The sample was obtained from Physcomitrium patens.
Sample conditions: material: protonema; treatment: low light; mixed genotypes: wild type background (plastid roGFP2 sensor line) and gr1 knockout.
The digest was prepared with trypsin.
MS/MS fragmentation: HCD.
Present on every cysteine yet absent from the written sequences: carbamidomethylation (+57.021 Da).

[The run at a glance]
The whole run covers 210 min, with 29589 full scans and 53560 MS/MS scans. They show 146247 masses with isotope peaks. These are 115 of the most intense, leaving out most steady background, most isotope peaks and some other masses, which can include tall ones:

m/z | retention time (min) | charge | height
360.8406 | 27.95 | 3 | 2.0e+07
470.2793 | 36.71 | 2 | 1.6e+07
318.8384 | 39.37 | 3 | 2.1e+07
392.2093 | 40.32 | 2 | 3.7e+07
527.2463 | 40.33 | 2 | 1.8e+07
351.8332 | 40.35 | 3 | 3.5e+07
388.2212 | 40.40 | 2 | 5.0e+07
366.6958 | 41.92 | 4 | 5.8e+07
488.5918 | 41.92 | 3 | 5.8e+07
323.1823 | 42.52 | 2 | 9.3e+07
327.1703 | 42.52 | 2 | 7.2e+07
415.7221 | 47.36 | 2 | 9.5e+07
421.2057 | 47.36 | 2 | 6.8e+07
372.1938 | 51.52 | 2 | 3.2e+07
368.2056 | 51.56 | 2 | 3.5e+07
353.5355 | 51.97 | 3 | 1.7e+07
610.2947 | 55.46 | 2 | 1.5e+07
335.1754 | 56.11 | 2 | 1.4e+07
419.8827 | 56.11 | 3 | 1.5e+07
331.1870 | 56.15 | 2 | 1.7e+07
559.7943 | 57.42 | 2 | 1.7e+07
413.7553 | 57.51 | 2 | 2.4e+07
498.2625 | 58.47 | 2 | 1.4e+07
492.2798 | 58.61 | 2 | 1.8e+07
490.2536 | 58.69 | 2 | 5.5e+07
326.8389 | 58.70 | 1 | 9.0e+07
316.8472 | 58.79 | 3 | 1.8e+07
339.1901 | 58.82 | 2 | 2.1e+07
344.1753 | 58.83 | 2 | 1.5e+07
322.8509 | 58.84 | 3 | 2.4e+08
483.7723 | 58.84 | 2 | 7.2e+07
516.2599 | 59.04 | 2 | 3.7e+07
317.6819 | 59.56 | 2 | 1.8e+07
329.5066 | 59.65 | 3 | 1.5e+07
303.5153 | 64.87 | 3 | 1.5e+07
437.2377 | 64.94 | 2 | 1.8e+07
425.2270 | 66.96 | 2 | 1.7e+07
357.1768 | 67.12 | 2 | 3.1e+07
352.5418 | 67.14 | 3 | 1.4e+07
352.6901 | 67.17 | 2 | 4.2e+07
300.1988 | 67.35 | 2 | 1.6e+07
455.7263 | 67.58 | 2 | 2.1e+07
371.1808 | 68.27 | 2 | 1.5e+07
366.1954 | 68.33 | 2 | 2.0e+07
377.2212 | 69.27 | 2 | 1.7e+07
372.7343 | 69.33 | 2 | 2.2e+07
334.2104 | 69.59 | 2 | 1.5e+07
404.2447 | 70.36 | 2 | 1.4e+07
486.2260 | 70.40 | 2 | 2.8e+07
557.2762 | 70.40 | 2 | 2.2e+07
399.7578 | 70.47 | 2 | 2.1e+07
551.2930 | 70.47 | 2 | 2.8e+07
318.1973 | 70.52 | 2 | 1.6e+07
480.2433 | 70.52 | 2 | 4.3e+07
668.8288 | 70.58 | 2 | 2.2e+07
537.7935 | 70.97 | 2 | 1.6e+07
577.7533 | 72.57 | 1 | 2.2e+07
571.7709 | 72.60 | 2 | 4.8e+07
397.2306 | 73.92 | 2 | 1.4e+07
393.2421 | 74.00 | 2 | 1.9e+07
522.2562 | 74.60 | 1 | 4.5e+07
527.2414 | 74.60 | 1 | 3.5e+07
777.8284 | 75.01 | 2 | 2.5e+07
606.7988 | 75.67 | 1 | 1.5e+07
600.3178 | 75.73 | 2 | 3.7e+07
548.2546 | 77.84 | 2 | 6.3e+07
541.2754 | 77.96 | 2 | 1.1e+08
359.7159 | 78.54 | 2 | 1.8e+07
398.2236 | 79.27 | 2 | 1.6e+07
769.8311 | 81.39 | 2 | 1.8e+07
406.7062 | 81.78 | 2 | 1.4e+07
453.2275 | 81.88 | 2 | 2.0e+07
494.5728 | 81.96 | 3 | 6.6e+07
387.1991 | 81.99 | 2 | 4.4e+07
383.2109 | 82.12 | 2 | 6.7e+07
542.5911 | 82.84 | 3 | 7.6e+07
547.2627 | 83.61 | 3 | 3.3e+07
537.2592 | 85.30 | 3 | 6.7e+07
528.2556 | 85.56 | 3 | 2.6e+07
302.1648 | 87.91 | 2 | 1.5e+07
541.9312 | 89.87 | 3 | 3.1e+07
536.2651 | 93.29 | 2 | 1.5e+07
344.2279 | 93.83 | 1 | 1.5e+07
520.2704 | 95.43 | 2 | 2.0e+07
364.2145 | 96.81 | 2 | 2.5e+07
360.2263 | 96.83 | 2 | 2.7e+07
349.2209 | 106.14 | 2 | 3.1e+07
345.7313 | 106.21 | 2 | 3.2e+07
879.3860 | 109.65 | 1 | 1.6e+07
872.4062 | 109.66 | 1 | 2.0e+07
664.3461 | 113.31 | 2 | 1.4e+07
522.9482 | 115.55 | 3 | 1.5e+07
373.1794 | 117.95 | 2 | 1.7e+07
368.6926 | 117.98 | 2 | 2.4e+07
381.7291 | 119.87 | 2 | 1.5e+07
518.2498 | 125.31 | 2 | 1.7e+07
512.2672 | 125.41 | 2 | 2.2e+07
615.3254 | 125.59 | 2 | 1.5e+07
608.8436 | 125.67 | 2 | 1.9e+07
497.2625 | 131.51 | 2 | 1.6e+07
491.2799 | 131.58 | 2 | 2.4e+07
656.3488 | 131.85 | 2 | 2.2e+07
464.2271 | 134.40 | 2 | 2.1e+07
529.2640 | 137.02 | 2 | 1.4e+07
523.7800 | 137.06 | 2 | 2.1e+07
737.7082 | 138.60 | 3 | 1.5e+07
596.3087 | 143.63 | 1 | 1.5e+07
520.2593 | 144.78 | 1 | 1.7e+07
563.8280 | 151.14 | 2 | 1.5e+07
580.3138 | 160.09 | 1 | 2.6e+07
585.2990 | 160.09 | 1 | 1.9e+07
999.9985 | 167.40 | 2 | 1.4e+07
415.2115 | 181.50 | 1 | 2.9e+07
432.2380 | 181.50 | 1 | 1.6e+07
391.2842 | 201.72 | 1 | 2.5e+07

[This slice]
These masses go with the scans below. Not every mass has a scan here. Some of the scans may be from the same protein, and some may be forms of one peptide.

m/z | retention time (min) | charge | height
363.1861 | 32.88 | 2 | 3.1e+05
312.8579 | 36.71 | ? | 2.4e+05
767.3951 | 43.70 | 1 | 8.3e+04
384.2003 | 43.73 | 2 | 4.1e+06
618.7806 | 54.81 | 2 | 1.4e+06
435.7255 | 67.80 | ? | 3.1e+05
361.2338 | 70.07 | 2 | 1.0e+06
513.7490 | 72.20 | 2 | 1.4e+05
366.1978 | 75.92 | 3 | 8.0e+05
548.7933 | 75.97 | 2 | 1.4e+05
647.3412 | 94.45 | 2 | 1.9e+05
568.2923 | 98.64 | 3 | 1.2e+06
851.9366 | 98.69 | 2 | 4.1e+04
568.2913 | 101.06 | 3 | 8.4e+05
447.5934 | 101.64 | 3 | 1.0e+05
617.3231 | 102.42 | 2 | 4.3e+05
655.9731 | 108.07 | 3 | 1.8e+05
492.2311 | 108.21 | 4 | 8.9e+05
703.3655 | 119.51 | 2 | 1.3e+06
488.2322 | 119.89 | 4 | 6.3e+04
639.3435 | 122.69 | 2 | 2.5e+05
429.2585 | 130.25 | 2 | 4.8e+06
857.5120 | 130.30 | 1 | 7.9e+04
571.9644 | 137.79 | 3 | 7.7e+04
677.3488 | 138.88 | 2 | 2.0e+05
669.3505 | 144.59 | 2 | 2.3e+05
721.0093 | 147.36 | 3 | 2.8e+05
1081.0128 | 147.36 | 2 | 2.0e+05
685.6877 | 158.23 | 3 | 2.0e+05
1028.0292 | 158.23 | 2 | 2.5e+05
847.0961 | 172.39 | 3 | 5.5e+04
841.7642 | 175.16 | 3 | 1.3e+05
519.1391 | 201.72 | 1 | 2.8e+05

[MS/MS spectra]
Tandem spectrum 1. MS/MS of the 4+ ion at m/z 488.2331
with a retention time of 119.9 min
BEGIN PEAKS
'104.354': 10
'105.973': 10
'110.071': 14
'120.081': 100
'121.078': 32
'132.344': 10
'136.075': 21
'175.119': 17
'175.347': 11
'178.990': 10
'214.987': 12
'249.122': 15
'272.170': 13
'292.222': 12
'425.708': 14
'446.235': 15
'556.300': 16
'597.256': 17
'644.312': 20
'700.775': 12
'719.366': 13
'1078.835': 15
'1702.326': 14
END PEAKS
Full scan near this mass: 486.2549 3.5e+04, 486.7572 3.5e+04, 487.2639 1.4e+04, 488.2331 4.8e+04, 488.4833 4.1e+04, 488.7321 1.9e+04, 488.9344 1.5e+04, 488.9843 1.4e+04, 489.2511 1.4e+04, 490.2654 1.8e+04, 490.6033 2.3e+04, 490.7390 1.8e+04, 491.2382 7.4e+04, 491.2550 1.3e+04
Leading candidate: FERPNLGGNDMYHFPR, 90%
Fragment annotation:
175.119	y(1)
272.170	y(2)
556.300	y(4)
719.366	y(5)
425.708	y(6)^2
597.256	y(10)^2
644.312	b(5)
249.122	a(2)
110.071	imm H
120.081	imm F
136.075	imm Y

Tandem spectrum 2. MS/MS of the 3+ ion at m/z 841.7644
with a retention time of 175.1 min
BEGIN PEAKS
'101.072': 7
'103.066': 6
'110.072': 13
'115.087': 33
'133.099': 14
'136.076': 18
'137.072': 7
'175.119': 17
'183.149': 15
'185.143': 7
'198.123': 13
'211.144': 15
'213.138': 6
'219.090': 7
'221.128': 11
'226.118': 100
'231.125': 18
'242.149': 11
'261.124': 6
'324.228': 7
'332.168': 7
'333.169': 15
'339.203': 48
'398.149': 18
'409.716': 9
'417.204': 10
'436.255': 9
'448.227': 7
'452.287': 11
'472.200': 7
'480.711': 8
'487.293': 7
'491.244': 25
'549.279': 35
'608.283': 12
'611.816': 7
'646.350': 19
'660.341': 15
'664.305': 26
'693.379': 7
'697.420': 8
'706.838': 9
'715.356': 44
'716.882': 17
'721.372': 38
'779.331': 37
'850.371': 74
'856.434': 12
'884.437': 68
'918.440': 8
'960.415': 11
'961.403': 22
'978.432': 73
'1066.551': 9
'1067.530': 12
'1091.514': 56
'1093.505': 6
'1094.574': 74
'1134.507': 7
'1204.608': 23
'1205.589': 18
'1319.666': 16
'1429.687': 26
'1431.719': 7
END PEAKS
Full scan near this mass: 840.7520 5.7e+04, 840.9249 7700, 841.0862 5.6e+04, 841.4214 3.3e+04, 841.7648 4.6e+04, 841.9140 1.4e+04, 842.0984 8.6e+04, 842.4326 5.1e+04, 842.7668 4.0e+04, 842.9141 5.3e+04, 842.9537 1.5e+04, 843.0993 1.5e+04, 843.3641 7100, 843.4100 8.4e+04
Leading candidate: MEHPLLYPLPQLLQADDTSWR, 99%
Fragment annotation:
175.119	y(1)
448.227	y(3)
549.279	y(4)
664.305	y(5)
779.331	y(6)
850.371	y(7)
978.432	y(8)
1091.514	y(9)
1204.608	y(10)
1429.687	y(12)
715.356	y(12)^2
398.149	b(3)
608.283	b(5)
721.372	b(6)
884.437	b(7)
491.244	b(8)^2
1094.574	b(9)
1319.666	b(11)
660.341	b(11)^2
716.882	b(12)^2
960.415	y(8)-18
961.403	y(8)-17
480.711	y(8)-18^2
706.838	y(12)-17^2
693.379	a(6)
856.434	a(7)
183.149	internal PL-28
198.123	internal PQ-28
211.144	internal PL
226.118	internal PQ
242.149	internal QL
261.124	internal YP
324.228	internal PLL
339.203	internal LPQ
436.255	internal PLPQ
452.287	internal LPQL
487.293	internal PLLY
101.072	imm Q
110.072	imm H
136.076	imm Y

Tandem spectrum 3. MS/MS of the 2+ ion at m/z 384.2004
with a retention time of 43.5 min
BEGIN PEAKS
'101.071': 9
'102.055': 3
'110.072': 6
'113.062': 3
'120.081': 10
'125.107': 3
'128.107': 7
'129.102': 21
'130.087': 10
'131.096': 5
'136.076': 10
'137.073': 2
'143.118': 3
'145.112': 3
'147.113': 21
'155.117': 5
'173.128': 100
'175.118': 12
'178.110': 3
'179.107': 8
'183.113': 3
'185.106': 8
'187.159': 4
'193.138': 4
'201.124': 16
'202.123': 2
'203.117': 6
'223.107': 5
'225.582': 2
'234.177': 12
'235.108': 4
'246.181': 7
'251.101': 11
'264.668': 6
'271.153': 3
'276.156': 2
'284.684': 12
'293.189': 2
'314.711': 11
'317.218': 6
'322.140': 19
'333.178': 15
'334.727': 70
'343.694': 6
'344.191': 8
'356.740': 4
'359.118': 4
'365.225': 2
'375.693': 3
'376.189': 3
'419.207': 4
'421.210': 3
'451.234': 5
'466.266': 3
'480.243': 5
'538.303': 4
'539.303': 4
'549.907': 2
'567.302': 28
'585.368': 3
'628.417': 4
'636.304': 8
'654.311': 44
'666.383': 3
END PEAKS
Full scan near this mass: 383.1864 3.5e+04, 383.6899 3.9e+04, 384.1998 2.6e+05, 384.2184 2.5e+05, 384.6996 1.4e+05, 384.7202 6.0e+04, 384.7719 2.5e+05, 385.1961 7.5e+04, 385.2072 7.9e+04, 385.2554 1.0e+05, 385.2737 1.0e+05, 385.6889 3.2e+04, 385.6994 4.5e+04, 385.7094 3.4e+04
Leading candidate: LSSFGEK, 95%
Fragment annotation:
147.113	y(1)
276.156	y(2)
333.178	y(3)
480.243	y(4)
654.311	y(6)
201.124	b(2)
129.102	y(1)-18
130.087	y(1)-17
636.304	y(6)-18
183.113	b(2)-18
173.128	a(2)
375.693	p-17^2
322.140	internal SSF
102.055	imm E
120.081	imm F

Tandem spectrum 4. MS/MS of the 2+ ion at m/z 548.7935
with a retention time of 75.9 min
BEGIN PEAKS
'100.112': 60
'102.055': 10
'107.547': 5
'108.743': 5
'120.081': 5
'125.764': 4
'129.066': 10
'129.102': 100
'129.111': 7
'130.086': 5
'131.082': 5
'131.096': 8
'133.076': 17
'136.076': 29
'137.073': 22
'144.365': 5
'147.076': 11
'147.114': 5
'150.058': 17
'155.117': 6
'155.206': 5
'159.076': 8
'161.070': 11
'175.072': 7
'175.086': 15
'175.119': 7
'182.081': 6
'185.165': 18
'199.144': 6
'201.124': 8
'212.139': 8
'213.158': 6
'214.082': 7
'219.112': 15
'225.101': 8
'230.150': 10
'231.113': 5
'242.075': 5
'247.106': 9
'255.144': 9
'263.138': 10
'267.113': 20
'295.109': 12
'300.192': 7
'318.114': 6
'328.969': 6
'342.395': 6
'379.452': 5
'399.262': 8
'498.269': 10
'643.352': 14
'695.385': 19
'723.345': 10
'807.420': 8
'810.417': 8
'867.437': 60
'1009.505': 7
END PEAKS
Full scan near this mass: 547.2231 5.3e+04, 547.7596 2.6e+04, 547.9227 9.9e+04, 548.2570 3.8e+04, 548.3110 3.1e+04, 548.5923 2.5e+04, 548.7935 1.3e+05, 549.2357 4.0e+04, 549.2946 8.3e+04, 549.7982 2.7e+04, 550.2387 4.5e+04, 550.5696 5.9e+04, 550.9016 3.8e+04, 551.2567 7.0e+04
Leading candidate: TKGDFYIPR, 98%
Fragment annotation:
175.119	y(1)
695.385	y(5)
810.417	y(6)
867.437	y(7)
498.269	y(8)^2
230.150	b(2)
255.144	y(2)-17
212.139	b(2)-18
120.081	imm F
136.076	imm Y

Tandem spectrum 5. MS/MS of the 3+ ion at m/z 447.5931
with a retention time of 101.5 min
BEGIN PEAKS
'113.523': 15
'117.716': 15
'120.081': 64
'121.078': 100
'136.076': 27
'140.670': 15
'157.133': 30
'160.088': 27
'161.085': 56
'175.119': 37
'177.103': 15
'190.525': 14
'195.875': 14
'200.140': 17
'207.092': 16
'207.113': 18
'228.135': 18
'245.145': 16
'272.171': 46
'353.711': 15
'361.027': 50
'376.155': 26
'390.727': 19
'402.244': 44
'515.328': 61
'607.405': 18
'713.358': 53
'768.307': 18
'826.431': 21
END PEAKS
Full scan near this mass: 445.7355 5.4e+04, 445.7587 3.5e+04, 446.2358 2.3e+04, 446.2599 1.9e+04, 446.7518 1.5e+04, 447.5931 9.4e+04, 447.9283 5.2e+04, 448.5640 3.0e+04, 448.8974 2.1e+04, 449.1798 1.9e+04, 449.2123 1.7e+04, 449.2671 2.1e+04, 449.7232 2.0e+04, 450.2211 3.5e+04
Leading candidate: ALRDQELINLR, 90%
Fragment annotation:
175.119	y(1)
402.244	y(3)
515.328	y(4)
713.358	b(6)
826.431	b(7)
157.133	a(2)

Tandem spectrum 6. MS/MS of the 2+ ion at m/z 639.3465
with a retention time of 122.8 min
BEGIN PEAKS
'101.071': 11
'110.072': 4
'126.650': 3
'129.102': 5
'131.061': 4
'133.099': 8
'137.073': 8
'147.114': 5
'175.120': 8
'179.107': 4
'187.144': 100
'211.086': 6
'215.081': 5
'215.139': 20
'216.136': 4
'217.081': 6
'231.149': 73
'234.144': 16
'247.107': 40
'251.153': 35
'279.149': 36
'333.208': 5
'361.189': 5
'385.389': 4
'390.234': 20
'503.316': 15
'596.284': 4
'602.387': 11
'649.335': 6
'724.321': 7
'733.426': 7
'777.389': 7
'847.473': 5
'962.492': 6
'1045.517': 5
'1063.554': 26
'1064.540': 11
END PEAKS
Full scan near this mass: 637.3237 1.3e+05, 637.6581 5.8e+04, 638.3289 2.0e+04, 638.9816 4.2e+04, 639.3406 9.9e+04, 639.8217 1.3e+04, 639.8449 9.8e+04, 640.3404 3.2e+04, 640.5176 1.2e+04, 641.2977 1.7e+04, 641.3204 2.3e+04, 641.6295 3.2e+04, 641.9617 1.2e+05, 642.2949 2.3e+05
Leading candidate: TLTDNMVIGVSK, 90%
Fragment annotation:
147.114	y(1)
234.144	y(2)
333.208	y(3)
390.234	y(4)
503.316	y(5)
602.387	y(6)
733.426	y(7)
847.473	y(8)
962.492	y(9)
1063.554	y(10)
215.139	b(2)
129.102	y(1)-18
216.136	y(2)-18
1045.517	y(10)-18
187.144	a(2)
217.081	internal TD

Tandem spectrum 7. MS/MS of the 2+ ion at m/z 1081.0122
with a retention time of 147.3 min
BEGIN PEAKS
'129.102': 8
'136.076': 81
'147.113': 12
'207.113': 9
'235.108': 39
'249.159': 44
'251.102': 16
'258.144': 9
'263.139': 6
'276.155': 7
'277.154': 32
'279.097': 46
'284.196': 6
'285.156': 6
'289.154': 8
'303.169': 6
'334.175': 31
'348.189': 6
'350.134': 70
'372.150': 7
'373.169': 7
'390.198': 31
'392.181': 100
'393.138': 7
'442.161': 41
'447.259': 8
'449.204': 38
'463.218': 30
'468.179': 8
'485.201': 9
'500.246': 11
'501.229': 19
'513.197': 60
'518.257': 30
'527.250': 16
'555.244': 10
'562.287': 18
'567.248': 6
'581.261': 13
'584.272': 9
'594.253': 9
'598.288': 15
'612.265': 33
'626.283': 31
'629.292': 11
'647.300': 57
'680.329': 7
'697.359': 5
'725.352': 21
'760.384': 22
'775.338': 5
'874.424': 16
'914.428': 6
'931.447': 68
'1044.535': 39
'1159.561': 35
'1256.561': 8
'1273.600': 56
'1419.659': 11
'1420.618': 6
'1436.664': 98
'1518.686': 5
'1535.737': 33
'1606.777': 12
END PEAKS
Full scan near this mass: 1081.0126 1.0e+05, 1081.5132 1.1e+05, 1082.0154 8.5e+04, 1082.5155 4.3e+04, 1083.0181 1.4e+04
Leading candidate: IYDYAVYNDLGNIEQNEK, 99%
Fragment annotation:
147.113	y(1)
276.155	y(2)
390.198	y(3)
518.257	y(4)
647.300	y(5)
760.384	y(6)
874.424	y(7)
931.447	y(8)
1044.535	y(9)
1159.561	y(10)
1273.600	y(11)
1436.664	y(12)
1535.737	y(13)
1606.777	y(14)
277.154	b(2)
392.181	b(3)
555.244	b(4)
626.283	b(5)
725.352	b(6)
129.102	y(1)-18
258.144	y(2)-18
373.169	y(3)-17
500.246	y(4)-18
501.229	y(4)-17
629.292	y(5)-18
914.428	y(8)-17
249.159	a(2)
527.250	a(4)
598.288	a(5)
697.359	a(6)
207.113	internal YA-28
235.108	internal YA
251.102	internal YD-28
263.139	internal VY
279.097	internal YD
285.156	internal LGN
334.175	internal YAV
350.134	internal DYA
372.150	internal EQN
393.138	internal YND
442.161	internal YDY
449.204	internal DYAV
513.197	internal YDYA
136.076	imm Y

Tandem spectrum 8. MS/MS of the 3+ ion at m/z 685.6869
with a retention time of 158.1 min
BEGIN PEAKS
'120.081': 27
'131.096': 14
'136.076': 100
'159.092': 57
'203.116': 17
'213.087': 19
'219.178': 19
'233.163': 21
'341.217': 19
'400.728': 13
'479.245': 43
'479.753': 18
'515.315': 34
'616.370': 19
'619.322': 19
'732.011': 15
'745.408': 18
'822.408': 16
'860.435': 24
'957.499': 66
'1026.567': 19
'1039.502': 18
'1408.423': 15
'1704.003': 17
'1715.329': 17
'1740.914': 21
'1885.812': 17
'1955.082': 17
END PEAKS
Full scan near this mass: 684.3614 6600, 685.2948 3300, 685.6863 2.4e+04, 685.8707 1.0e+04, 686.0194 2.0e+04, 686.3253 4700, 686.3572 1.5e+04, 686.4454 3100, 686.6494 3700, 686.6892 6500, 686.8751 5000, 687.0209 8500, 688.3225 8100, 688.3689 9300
Leading candidate: IFFQNTAYLPDETPASLK, 90%
Fragment annotation:
515.315	y(5)
616.370	y(6)
745.408	y(7)
860.435	y(8)
957.499	y(9)
479.245	y(9)^2
822.408	b(7)
233.163	a(2)
213.087	internal PD
120.081	imm F
136.076	imm Y

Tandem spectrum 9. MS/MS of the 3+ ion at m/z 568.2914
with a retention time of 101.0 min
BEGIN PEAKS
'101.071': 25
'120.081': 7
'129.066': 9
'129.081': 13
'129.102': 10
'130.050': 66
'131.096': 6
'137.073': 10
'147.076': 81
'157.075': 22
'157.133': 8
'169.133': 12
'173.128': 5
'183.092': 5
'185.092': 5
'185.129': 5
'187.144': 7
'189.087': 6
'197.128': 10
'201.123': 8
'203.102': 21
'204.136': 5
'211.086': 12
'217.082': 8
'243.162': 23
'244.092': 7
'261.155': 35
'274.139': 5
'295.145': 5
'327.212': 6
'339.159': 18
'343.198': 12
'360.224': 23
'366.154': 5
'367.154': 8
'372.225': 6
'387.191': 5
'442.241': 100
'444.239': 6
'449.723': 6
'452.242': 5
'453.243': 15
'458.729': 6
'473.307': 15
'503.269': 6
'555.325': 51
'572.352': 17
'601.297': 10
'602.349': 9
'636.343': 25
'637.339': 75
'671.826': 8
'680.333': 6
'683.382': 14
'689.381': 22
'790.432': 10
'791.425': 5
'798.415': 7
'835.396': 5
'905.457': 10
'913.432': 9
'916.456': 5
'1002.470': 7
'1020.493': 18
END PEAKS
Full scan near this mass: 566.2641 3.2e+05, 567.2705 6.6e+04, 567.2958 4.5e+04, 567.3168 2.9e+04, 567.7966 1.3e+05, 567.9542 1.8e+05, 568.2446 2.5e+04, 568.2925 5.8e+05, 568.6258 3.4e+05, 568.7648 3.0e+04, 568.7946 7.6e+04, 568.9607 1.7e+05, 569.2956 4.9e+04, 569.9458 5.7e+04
Leading candidate: RVADIQDDTSEIVGGK, 99%
Fragment annotation:
204.136	y(2)
261.155	y(3)
360.224	y(4)
473.307	y(5)
602.349	y(6)
689.381	y(7)
790.432	y(8)
905.457	y(9)
1020.493	y(10)
327.212	b(3)
442.241	b(4)
555.325	b(5)
683.382	b(6)
798.415	b(7)
913.432	b(8)
129.102	y(1)-18
343.198	y(4)-17
1002.470	y(10)-18
120.081	b(2)-17^2
101.071	imm Q

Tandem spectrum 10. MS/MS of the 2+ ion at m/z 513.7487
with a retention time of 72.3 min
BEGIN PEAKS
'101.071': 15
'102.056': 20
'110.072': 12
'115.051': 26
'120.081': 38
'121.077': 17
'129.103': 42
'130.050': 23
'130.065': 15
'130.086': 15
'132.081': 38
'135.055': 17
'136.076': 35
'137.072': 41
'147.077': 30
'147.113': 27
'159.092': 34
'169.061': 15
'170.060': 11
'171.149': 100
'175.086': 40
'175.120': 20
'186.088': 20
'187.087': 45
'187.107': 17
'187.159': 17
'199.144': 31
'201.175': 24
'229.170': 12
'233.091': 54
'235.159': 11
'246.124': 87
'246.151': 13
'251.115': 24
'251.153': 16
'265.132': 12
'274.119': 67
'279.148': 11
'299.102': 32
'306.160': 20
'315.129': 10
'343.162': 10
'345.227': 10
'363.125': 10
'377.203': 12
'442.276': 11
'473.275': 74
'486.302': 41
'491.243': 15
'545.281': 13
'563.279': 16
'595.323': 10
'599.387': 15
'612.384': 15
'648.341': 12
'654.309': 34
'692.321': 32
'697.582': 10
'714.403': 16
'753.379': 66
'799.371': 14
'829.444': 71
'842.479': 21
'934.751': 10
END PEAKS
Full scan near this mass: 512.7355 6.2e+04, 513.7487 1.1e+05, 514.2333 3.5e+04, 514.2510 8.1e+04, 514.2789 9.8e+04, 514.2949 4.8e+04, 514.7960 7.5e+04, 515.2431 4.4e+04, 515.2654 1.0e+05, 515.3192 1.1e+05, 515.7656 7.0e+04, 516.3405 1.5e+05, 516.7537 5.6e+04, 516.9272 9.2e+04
Leading candidate: SWVYNTEK, 99%
Fragment annotation:
147.113	y(1)
377.203	y(3)
491.243	y(4)
246.124	y(4)^2
654.309	y(5)
753.379	y(6)
274.119	b(2)
129.103	y(1)-18
130.086	y(1)-17
102.056	imm E
136.076	imm Y
159.092	imm W

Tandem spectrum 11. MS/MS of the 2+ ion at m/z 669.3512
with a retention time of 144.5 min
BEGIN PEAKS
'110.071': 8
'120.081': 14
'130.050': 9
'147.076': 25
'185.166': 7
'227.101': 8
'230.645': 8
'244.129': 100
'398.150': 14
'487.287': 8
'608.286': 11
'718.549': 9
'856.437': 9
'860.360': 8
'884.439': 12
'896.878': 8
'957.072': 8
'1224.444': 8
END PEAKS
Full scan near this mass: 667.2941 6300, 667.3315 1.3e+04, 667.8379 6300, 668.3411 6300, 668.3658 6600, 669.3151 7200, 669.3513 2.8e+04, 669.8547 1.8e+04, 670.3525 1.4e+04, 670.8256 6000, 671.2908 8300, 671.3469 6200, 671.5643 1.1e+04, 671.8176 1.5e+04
Against scan 2, this peptide measures about 1185.58 Da lighter. The peaks in common include scan 2's b(3), b(5) and b(7).
Leading candidate: MEHPLLYPLPQ, 99%
Fragment annotation:
147.076	y(1)
244.129	y(2)
398.150	b(3)
608.286	b(5)
884.439	b(7)
130.050	y(1)-17
227.101	y(2)-17
856.437	a(7)
110.071	imm H

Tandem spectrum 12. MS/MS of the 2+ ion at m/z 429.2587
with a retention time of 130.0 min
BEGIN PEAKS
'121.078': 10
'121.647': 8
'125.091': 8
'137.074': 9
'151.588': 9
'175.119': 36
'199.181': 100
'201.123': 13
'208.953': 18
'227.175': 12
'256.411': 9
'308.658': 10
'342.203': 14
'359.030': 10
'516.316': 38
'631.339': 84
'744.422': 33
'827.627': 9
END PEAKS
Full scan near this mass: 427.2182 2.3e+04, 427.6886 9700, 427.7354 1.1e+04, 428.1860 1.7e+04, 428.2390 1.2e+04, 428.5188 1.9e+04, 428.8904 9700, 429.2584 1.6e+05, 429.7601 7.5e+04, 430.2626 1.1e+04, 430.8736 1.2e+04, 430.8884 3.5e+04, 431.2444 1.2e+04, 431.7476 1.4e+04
Leading candidate: LLDLIDR, 95%
Fragment annotation:
175.119	y(1)
516.316	y(4)
631.339	y(5)
744.422	y(6)
227.175	b(2)
342.203	b(3)
199.181	a(2)

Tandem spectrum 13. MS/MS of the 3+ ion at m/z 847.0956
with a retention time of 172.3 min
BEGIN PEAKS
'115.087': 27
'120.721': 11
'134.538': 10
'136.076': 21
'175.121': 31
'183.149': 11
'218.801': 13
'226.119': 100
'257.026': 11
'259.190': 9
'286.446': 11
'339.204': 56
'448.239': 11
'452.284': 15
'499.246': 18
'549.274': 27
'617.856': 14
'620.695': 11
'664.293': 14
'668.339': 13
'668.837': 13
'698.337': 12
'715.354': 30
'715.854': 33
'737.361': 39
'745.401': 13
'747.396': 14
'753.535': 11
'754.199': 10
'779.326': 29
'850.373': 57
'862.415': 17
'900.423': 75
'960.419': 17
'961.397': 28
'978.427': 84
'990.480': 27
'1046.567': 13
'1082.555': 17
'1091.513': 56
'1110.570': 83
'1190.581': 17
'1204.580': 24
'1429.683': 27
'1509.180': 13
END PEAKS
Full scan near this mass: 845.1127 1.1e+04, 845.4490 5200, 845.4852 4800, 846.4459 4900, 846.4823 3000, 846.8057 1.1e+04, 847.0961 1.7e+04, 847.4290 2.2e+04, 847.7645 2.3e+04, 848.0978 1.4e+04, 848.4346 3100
Compared with scan 2, this peptide measures about 15.99 Da heavier. Recurring here: that scan's y(4), y(5), y(6), y(7), y(8), y(9), y(12) and y(12)^2. Shifted by that mass, divided by the ion's charge: that scan's b(6) to 737.361, b(7) to 900.423, b(8)^2 to 499.246, b(9) to 1110.570, b(11)^2 to 668.339.
Leading candidate: M(+15.99)EHPLLYPLPQLLQADDTSWR, 98%
Fragment annotation:
175.121	y(1)
448.239	y(3)
549.274	y(4)
664.293	y(5)
779.326	y(6)
850.373	y(7)
978.427	y(8)
1091.513	y(9)
1204.580	y(10)
1429.683	y(12)
715.354	y(12)^2
737.361	b(6)
900.423	b(7)
499.246	b(8)^2
1110.570	b(9)
668.339	b(11)^2
960.419	y(8)-18
961.397	y(8)-17
1046.567	b(9)-64
226.119	internal PQ
339.204	internal LPQ
452.284	internal LPQL
136.076	imm Y
668.837	b(11)^2 M+1
715.854	y(12)^2 M+1

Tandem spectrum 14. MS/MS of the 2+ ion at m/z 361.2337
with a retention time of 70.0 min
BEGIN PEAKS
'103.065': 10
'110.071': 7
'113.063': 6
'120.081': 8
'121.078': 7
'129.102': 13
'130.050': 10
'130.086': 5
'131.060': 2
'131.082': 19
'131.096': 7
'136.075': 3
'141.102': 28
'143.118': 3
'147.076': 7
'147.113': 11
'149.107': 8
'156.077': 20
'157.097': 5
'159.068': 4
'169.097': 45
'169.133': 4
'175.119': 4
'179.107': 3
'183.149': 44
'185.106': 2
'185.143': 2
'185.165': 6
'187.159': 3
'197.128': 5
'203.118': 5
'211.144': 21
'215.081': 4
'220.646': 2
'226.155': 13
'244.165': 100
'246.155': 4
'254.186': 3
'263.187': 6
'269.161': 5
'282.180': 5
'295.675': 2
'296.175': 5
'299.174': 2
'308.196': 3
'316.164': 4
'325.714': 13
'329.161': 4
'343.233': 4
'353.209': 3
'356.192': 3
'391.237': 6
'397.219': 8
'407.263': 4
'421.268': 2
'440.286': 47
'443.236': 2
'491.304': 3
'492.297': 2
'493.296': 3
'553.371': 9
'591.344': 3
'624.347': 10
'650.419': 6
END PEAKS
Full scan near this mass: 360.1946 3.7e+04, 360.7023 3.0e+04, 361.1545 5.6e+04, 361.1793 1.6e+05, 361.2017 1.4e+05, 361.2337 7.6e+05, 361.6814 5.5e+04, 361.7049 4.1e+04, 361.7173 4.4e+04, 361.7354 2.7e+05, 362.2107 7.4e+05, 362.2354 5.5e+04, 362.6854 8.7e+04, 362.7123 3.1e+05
Leading candidate: APIPVPK, 99%
Fragment annotation:
147.113	y(1)
244.165	y(2)
343.233	y(3)
440.286	y(4)
220.646	y(4)^2
553.371	y(5)
650.419	y(6)
325.714	y(6)^2
169.097	b(2)
282.180	b(3)
129.102	y(1)-18
130.086	y(1)-17
226.155	y(2)-18
141.102	a(2)
254.186	a(3)
169.133	internal PV-28
183.149	internal PI-28
197.128	internal PV
211.144	internal PI
308.196	internal PIP
407.263	internal PIPV

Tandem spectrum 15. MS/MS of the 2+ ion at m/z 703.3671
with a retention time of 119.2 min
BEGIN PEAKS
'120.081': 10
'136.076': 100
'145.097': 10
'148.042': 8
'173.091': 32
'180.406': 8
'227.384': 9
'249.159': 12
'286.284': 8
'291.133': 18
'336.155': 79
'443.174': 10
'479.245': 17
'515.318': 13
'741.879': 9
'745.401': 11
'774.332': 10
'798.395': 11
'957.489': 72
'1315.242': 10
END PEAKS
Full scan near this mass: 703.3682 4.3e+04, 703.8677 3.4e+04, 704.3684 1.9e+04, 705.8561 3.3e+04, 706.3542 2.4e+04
Relative to scan 8, this peptide measures about 649.32 Da lighter. The peaks in common include that scan's y(5), y(7), y(9) and y(9)^2. Shifted by that mass: scan 8's b(7) to 173.091 (b(2) here).
Leading candidate: TAYLPDETPASLK, 90%
Fragment annotation:
515.318	y(5)
745.401	y(7)
957.489	y(9)
479.245	y(9)^2
173.091	b(2)
336.155	b(3)
145.097	a(2)
443.174	internal PDET
136.076	imm Y

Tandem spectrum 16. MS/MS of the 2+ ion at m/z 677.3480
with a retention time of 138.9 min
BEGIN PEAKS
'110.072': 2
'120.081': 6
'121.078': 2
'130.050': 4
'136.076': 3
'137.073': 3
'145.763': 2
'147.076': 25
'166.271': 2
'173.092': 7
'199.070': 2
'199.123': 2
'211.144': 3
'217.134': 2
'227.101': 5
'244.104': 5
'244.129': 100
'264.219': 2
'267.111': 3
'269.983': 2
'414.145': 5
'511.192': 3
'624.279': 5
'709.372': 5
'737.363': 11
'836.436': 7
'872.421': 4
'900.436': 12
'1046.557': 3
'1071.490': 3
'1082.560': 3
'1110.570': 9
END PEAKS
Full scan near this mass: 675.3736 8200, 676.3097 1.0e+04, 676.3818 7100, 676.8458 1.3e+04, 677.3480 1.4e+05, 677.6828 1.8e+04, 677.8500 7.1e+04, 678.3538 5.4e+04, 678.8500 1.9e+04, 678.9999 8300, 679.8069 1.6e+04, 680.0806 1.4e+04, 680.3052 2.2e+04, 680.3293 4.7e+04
Relative to scan 11, this peptide measures about 15.99 Da heavier. Recurring here: that scan's y(1) and y(2). Shifted by that mass: scan 11's b(3) to 414.145, b(5) to 624.279, b(7) to 900.436.
Leading candidate: M(+15.99)EHPLLYPLPQ, 99%
Fragment annotation:
147.076	y(1)
244.129	y(2)
414.145	b(3)
511.192	b(4)
624.279	b(5)
737.363	b(6)
900.436	b(7)
1110.570	b(9)
130.050	y(1)-17
227.101	y(2)-17
709.372	a(6)
211.144	internal PL
267.111	internal EH
110.072	imm H
136.076	imm Y

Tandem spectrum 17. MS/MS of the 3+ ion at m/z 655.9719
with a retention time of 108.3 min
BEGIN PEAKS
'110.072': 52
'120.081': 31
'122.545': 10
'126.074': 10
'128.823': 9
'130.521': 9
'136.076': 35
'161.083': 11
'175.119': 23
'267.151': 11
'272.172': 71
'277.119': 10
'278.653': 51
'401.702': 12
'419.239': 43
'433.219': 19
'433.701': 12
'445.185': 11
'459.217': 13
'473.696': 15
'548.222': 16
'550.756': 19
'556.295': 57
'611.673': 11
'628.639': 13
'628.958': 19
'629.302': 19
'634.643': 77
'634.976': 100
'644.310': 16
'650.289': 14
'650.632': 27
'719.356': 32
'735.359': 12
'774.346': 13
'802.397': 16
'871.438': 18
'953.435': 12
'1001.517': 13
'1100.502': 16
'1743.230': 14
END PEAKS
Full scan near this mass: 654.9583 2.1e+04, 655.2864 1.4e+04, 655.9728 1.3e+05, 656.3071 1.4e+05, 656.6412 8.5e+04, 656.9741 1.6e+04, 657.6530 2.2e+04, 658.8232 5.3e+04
Against scan 1, the neutral mass is about 15.99 Da heavier. The peaks in common include that scan's b(5), y(1), y(2), y(4) and y(5). Moved by the same mass, divided by the ion's charge: scan 1's y(6)^2 to 433.701.
Leading candidate: FERPNLGGNDM(+15.99)YHFPR, 99%
Fragment annotation:
175.119	y(1)
272.172	y(2)
419.239	y(3)
556.295	y(4)
278.653	y(4)^2
719.356	y(5)
433.701	y(6)^2
277.119	b(2)
433.219	b(3)
644.310	b(5)
871.438	b(8)
1100.502	b(10)
550.756	b(10)^2
774.346	b(13)^2
802.397	y(6)-64
401.702	y(6)-64^2
650.289	p-17^3
110.072	imm H
120.081	imm F
136.076	imm Y

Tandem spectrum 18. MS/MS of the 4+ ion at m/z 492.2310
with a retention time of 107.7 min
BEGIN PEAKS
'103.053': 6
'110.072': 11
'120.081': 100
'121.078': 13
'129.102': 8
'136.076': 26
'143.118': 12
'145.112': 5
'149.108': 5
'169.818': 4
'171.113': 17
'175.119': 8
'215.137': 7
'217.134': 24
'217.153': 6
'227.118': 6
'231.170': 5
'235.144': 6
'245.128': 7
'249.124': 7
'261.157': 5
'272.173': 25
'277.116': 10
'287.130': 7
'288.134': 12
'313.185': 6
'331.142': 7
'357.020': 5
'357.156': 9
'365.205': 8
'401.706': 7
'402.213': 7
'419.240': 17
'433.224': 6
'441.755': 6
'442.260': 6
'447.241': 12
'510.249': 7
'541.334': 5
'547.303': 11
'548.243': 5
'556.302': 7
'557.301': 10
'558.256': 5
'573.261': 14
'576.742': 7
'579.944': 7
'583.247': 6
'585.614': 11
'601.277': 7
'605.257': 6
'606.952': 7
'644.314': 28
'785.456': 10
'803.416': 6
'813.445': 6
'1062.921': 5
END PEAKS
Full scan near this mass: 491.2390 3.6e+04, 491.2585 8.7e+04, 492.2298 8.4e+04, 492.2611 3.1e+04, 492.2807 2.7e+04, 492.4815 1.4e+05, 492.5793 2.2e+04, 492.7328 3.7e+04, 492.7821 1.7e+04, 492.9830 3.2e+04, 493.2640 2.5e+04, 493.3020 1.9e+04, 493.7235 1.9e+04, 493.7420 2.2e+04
The same neutral mass as scan 17, at another charge. The peaks in common include that scan's b(2), b(3), b(5), y(1), y(2), y(3) and y(4).
Leading candidate: FERPNLGGNDM(+15.99)YHFPR, 99%
Fragment annotation:
175.119	y(1)
272.173	y(2)
419.240	y(3)
556.302	y(4)
548.243	y(8)^2
576.742	y(9)^2
605.257	y(10)^2
606.952	y(15)^3
277.116	b(2)
433.224	b(3)
644.314	b(5)
402.213	y(3)-17
573.261	y(10)-64^2
249.124	a(2)
143.118	internal LG-28
171.113	internal LG
217.134	internal FP-28
245.128	internal FP
110.072	imm H
120.081	imm F
136.076	imm Y

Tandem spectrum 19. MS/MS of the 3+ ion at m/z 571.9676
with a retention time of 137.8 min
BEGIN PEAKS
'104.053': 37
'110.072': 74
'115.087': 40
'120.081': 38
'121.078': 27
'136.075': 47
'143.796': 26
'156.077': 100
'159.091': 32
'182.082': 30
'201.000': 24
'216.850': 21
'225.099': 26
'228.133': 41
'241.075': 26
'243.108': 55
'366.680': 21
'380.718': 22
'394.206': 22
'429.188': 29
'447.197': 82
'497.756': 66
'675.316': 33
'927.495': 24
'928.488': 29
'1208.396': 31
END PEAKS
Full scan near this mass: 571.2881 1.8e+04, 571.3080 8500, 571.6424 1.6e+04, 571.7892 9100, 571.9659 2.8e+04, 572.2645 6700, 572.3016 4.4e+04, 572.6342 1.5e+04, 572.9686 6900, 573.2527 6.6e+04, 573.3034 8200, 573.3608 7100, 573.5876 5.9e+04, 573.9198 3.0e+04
Leading candidate: AAVEKDELALNLGFSH, 80%
Fragment annotation:
156.077	y(1)
243.108	y(2)
447.197	y(4)
394.206	y(7)^2
225.099	y(2)-18
429.188	y(4)-18
115.087	a(2)
228.133	internal LN
110.072	imm H
120.081	imm F

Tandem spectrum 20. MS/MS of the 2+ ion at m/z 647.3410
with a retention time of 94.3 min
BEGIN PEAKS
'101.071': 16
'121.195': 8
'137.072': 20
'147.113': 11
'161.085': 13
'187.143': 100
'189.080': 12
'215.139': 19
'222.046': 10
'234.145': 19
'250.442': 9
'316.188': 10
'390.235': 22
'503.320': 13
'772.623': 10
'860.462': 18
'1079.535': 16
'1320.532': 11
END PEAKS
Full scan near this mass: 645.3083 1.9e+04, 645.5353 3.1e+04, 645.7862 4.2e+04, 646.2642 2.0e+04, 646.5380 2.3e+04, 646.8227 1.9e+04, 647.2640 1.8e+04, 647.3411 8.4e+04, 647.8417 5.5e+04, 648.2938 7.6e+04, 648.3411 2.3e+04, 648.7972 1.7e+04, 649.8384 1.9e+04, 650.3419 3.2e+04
Against scan 6, the neutral mass is about 15.99 Da heavier. Recurring here: scan 6's b(2), y(1), y(2), y(4) and y(5). Shifted by that mass: scan 6's y(10) to 1079.535.
Leading candidate: TLTDNM(+15.99)VIGVSK, 99%
Fragment annotation:
147.113	y(1)
234.145	y(2)
390.235	y(4)
503.320	y(5)
1079.535	y(10)
215.139	b(2)
316.188	b(3)
187.143	a(2)

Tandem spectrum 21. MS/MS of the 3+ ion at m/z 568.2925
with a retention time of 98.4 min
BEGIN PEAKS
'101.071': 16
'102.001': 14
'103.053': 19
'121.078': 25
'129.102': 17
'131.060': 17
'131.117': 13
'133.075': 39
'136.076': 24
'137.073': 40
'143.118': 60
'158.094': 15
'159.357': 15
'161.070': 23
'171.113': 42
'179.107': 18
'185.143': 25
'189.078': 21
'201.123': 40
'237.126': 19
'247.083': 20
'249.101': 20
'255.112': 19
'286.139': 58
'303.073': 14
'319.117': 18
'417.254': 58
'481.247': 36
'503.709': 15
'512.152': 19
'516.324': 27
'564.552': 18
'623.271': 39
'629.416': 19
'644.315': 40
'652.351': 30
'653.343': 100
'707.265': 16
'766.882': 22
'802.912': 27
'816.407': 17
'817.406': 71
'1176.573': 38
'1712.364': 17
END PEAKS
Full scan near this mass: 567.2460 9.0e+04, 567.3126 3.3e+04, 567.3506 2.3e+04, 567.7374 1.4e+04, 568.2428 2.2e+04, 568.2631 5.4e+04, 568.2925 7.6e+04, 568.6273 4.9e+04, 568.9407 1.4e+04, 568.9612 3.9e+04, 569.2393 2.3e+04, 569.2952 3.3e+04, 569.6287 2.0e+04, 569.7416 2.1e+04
Leading candidate: VADIQDDTSEIVGGKR, 90%
Fragment annotation:
417.254	y(4)
516.324	y(5)
629.416	y(6)
1176.573	y(11)
766.882	y(14)^2
171.113	b(2)
286.139	b(3)
158.094	y(1)-17
644.315	y(12)-17^2
143.118	a(2)
101.071	imm Q

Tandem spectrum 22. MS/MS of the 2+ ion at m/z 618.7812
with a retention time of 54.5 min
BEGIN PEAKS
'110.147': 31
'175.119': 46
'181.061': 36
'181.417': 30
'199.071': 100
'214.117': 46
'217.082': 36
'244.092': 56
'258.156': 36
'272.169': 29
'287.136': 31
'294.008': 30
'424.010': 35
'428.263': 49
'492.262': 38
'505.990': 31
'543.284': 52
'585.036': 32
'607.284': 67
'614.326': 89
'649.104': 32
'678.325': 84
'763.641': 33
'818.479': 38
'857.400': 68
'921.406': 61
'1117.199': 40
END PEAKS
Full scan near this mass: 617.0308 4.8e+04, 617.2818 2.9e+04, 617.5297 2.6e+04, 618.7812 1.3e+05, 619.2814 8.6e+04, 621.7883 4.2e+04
Leading candidate: ESVNEADAVM(+15.99)R, 99%
Fragment annotation:
175.119	y(1)
492.262	y(4)
607.284	y(5)
678.325	y(6)
921.406	y(8)
217.082	b(2)
258.156	y(2)-64
428.263	y(4)-64
614.326	y(6)-64
199.071	b(2)-18

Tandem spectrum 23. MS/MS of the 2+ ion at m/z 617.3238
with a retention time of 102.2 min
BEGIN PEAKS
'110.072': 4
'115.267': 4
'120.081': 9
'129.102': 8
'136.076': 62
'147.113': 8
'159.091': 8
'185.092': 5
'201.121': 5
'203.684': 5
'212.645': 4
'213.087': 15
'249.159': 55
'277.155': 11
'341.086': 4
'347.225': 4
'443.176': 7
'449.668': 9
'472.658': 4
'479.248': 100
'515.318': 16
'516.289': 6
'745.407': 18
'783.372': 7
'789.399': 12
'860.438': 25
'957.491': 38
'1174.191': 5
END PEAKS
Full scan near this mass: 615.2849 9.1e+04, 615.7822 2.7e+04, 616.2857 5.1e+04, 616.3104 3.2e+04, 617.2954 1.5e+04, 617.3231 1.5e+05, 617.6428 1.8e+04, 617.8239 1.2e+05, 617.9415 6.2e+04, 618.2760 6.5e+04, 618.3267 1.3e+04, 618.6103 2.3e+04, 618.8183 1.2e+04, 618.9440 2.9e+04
Compared with scan 15, this peptide measures about 172.09 Da lighter. Recurring here: scan 15's y(5), y(7), y(9) and y(9)^2.
Leading candidate: YLPDETPASLK, 99%
Fragment annotation:
147.113	y(1)
347.225	y(3)
515.318	y(5)
745.407	y(7)
860.438	y(8)
957.491	y(9)
479.248	y(9)^2
277.155	b(2)
129.102	y(1)-18
249.159	a(2)
185.092	internal PD-28
213.087	internal PD
443.176	internal PDET
136.076	imm Y

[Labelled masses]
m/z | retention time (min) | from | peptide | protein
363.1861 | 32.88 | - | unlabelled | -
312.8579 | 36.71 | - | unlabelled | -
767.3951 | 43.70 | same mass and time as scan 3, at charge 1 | LSSFGEK | Lipoxygenase (A4ZFY7)
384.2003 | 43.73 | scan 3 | LSSFGEK | Lipoxygenase (A4ZFY7)
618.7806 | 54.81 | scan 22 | ESVNEADAVM(+15.99)R | a variant or close relative of Lipoxygenase (A4ZFY7)
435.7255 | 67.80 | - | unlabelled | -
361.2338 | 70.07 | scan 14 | APIPVPK | Large ribosomal subunit protein uL6c (A9SYQ3)
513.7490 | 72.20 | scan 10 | SWVYNTEK | Lipoxygenase (A4ZFY7)
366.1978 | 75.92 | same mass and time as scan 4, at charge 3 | TKGDFYIPR | a variant or close relative of Lipoxygenase (A4ZFY7)
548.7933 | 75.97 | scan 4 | TKGDFYIPR | a variant or close relative of Lipoxygenase (A4ZFY7)
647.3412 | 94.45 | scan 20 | TLTDNM(+15.99)VIGVSK | Large ribosomal subunit protein uL6c (A9SYQ3)
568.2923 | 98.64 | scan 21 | VADIQDDTSEIVGGKR | Lipoxygenase (A4ZFY7)
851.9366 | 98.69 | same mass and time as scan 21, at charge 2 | VADIQDDTSEIVGGKR | Lipoxygenase (A4ZFY7)
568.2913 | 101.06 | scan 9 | RVADIQDDTSEIVGGK | Lipoxygenase (A4ZFY7)
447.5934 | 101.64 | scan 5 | ALRDQELINLR | Lipoxygenase (A4ZFY7)
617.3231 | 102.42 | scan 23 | YLPDETPASLK | Lipoxygenase (A4ZFY7)
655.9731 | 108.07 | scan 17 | FERPNLGGNDM(+15.99)YHFPR | a variant or close relative of Lipoxygenase (A4ZFY7)
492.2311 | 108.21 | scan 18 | FERPNLGGNDM(+15.99)YHFPR | a variant or close relative of Lipoxygenase (A4ZFY7)
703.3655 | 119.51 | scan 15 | TAYLPDETPASLK | Lipoxygenase (A4ZFY7)
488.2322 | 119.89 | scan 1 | FERPNLGGNDMYHFPR | a variant or close relative of Lipoxygenase (A4ZFY7)
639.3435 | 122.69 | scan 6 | TLTDNMVIGVSK | Large ribosomal subunit protein uL6c (A9SYQ3)
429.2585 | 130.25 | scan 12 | LLDLIDR | Lipoxygenase (A4ZFY7)
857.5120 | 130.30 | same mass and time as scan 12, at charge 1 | LLDLIDR | Lipoxygenase (A4ZFY7)
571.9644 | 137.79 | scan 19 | AAVEKDELALNLGFSH (uncertain) | Large ribosomal subunit protein uL6c (A9SYQ3), if the peptide is right
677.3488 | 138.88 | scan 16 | M(+15.99)EHPLLYPLPQ | a variant or close relative of Lipoxygenase (A4ZFY7)
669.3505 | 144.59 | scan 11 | MEHPLLYPLPQ | a variant or close relative of Lipoxygenase (A4ZFY7)
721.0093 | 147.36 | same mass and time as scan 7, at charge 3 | IYDYAVYNDLGNIEQNEK | a variant or close relative of Lipoxygenase (A4ZFY7)
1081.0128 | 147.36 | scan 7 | IYDYAVYNDLGNIEQNEK | a variant or close relative of Lipoxygenase (A4ZFY7)
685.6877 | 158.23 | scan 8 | IFFQNTAYLPDETPASLK | Lipoxygenase (A4ZFY7)
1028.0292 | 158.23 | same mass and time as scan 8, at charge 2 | IFFQNTAYLPDETPASLK | Lipoxygenase (A4ZFY7)
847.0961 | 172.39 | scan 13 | M(+15.99)EHPLLYPLPQLLQADDTSWR | a variant or close relative of Lipoxygenase (A4ZFY7)
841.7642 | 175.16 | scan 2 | MEHPLLYPLPQLLQADDTSWR | a variant or close relative of Lipoxygenase (A4ZFY7)
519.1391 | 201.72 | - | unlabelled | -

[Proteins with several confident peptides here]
- Scans 1, 2, 3, 4, 5, 7, 8, 9, 10, 11, 12, 13, 15, 16, 17, 18, 21, 22 and 23: 15 peptides of Lipoxygenase (LOC112292817, A4ZFY7) or of its close relatives.
- Scans 6, 14 and 20: 2 peptides of Large ribosomal subunit protein uL6c (LOC112288782, A9SYQ3). These scans cover residues 57-63 and 120-131 of its 230 residues. Scan 19 may belong here too.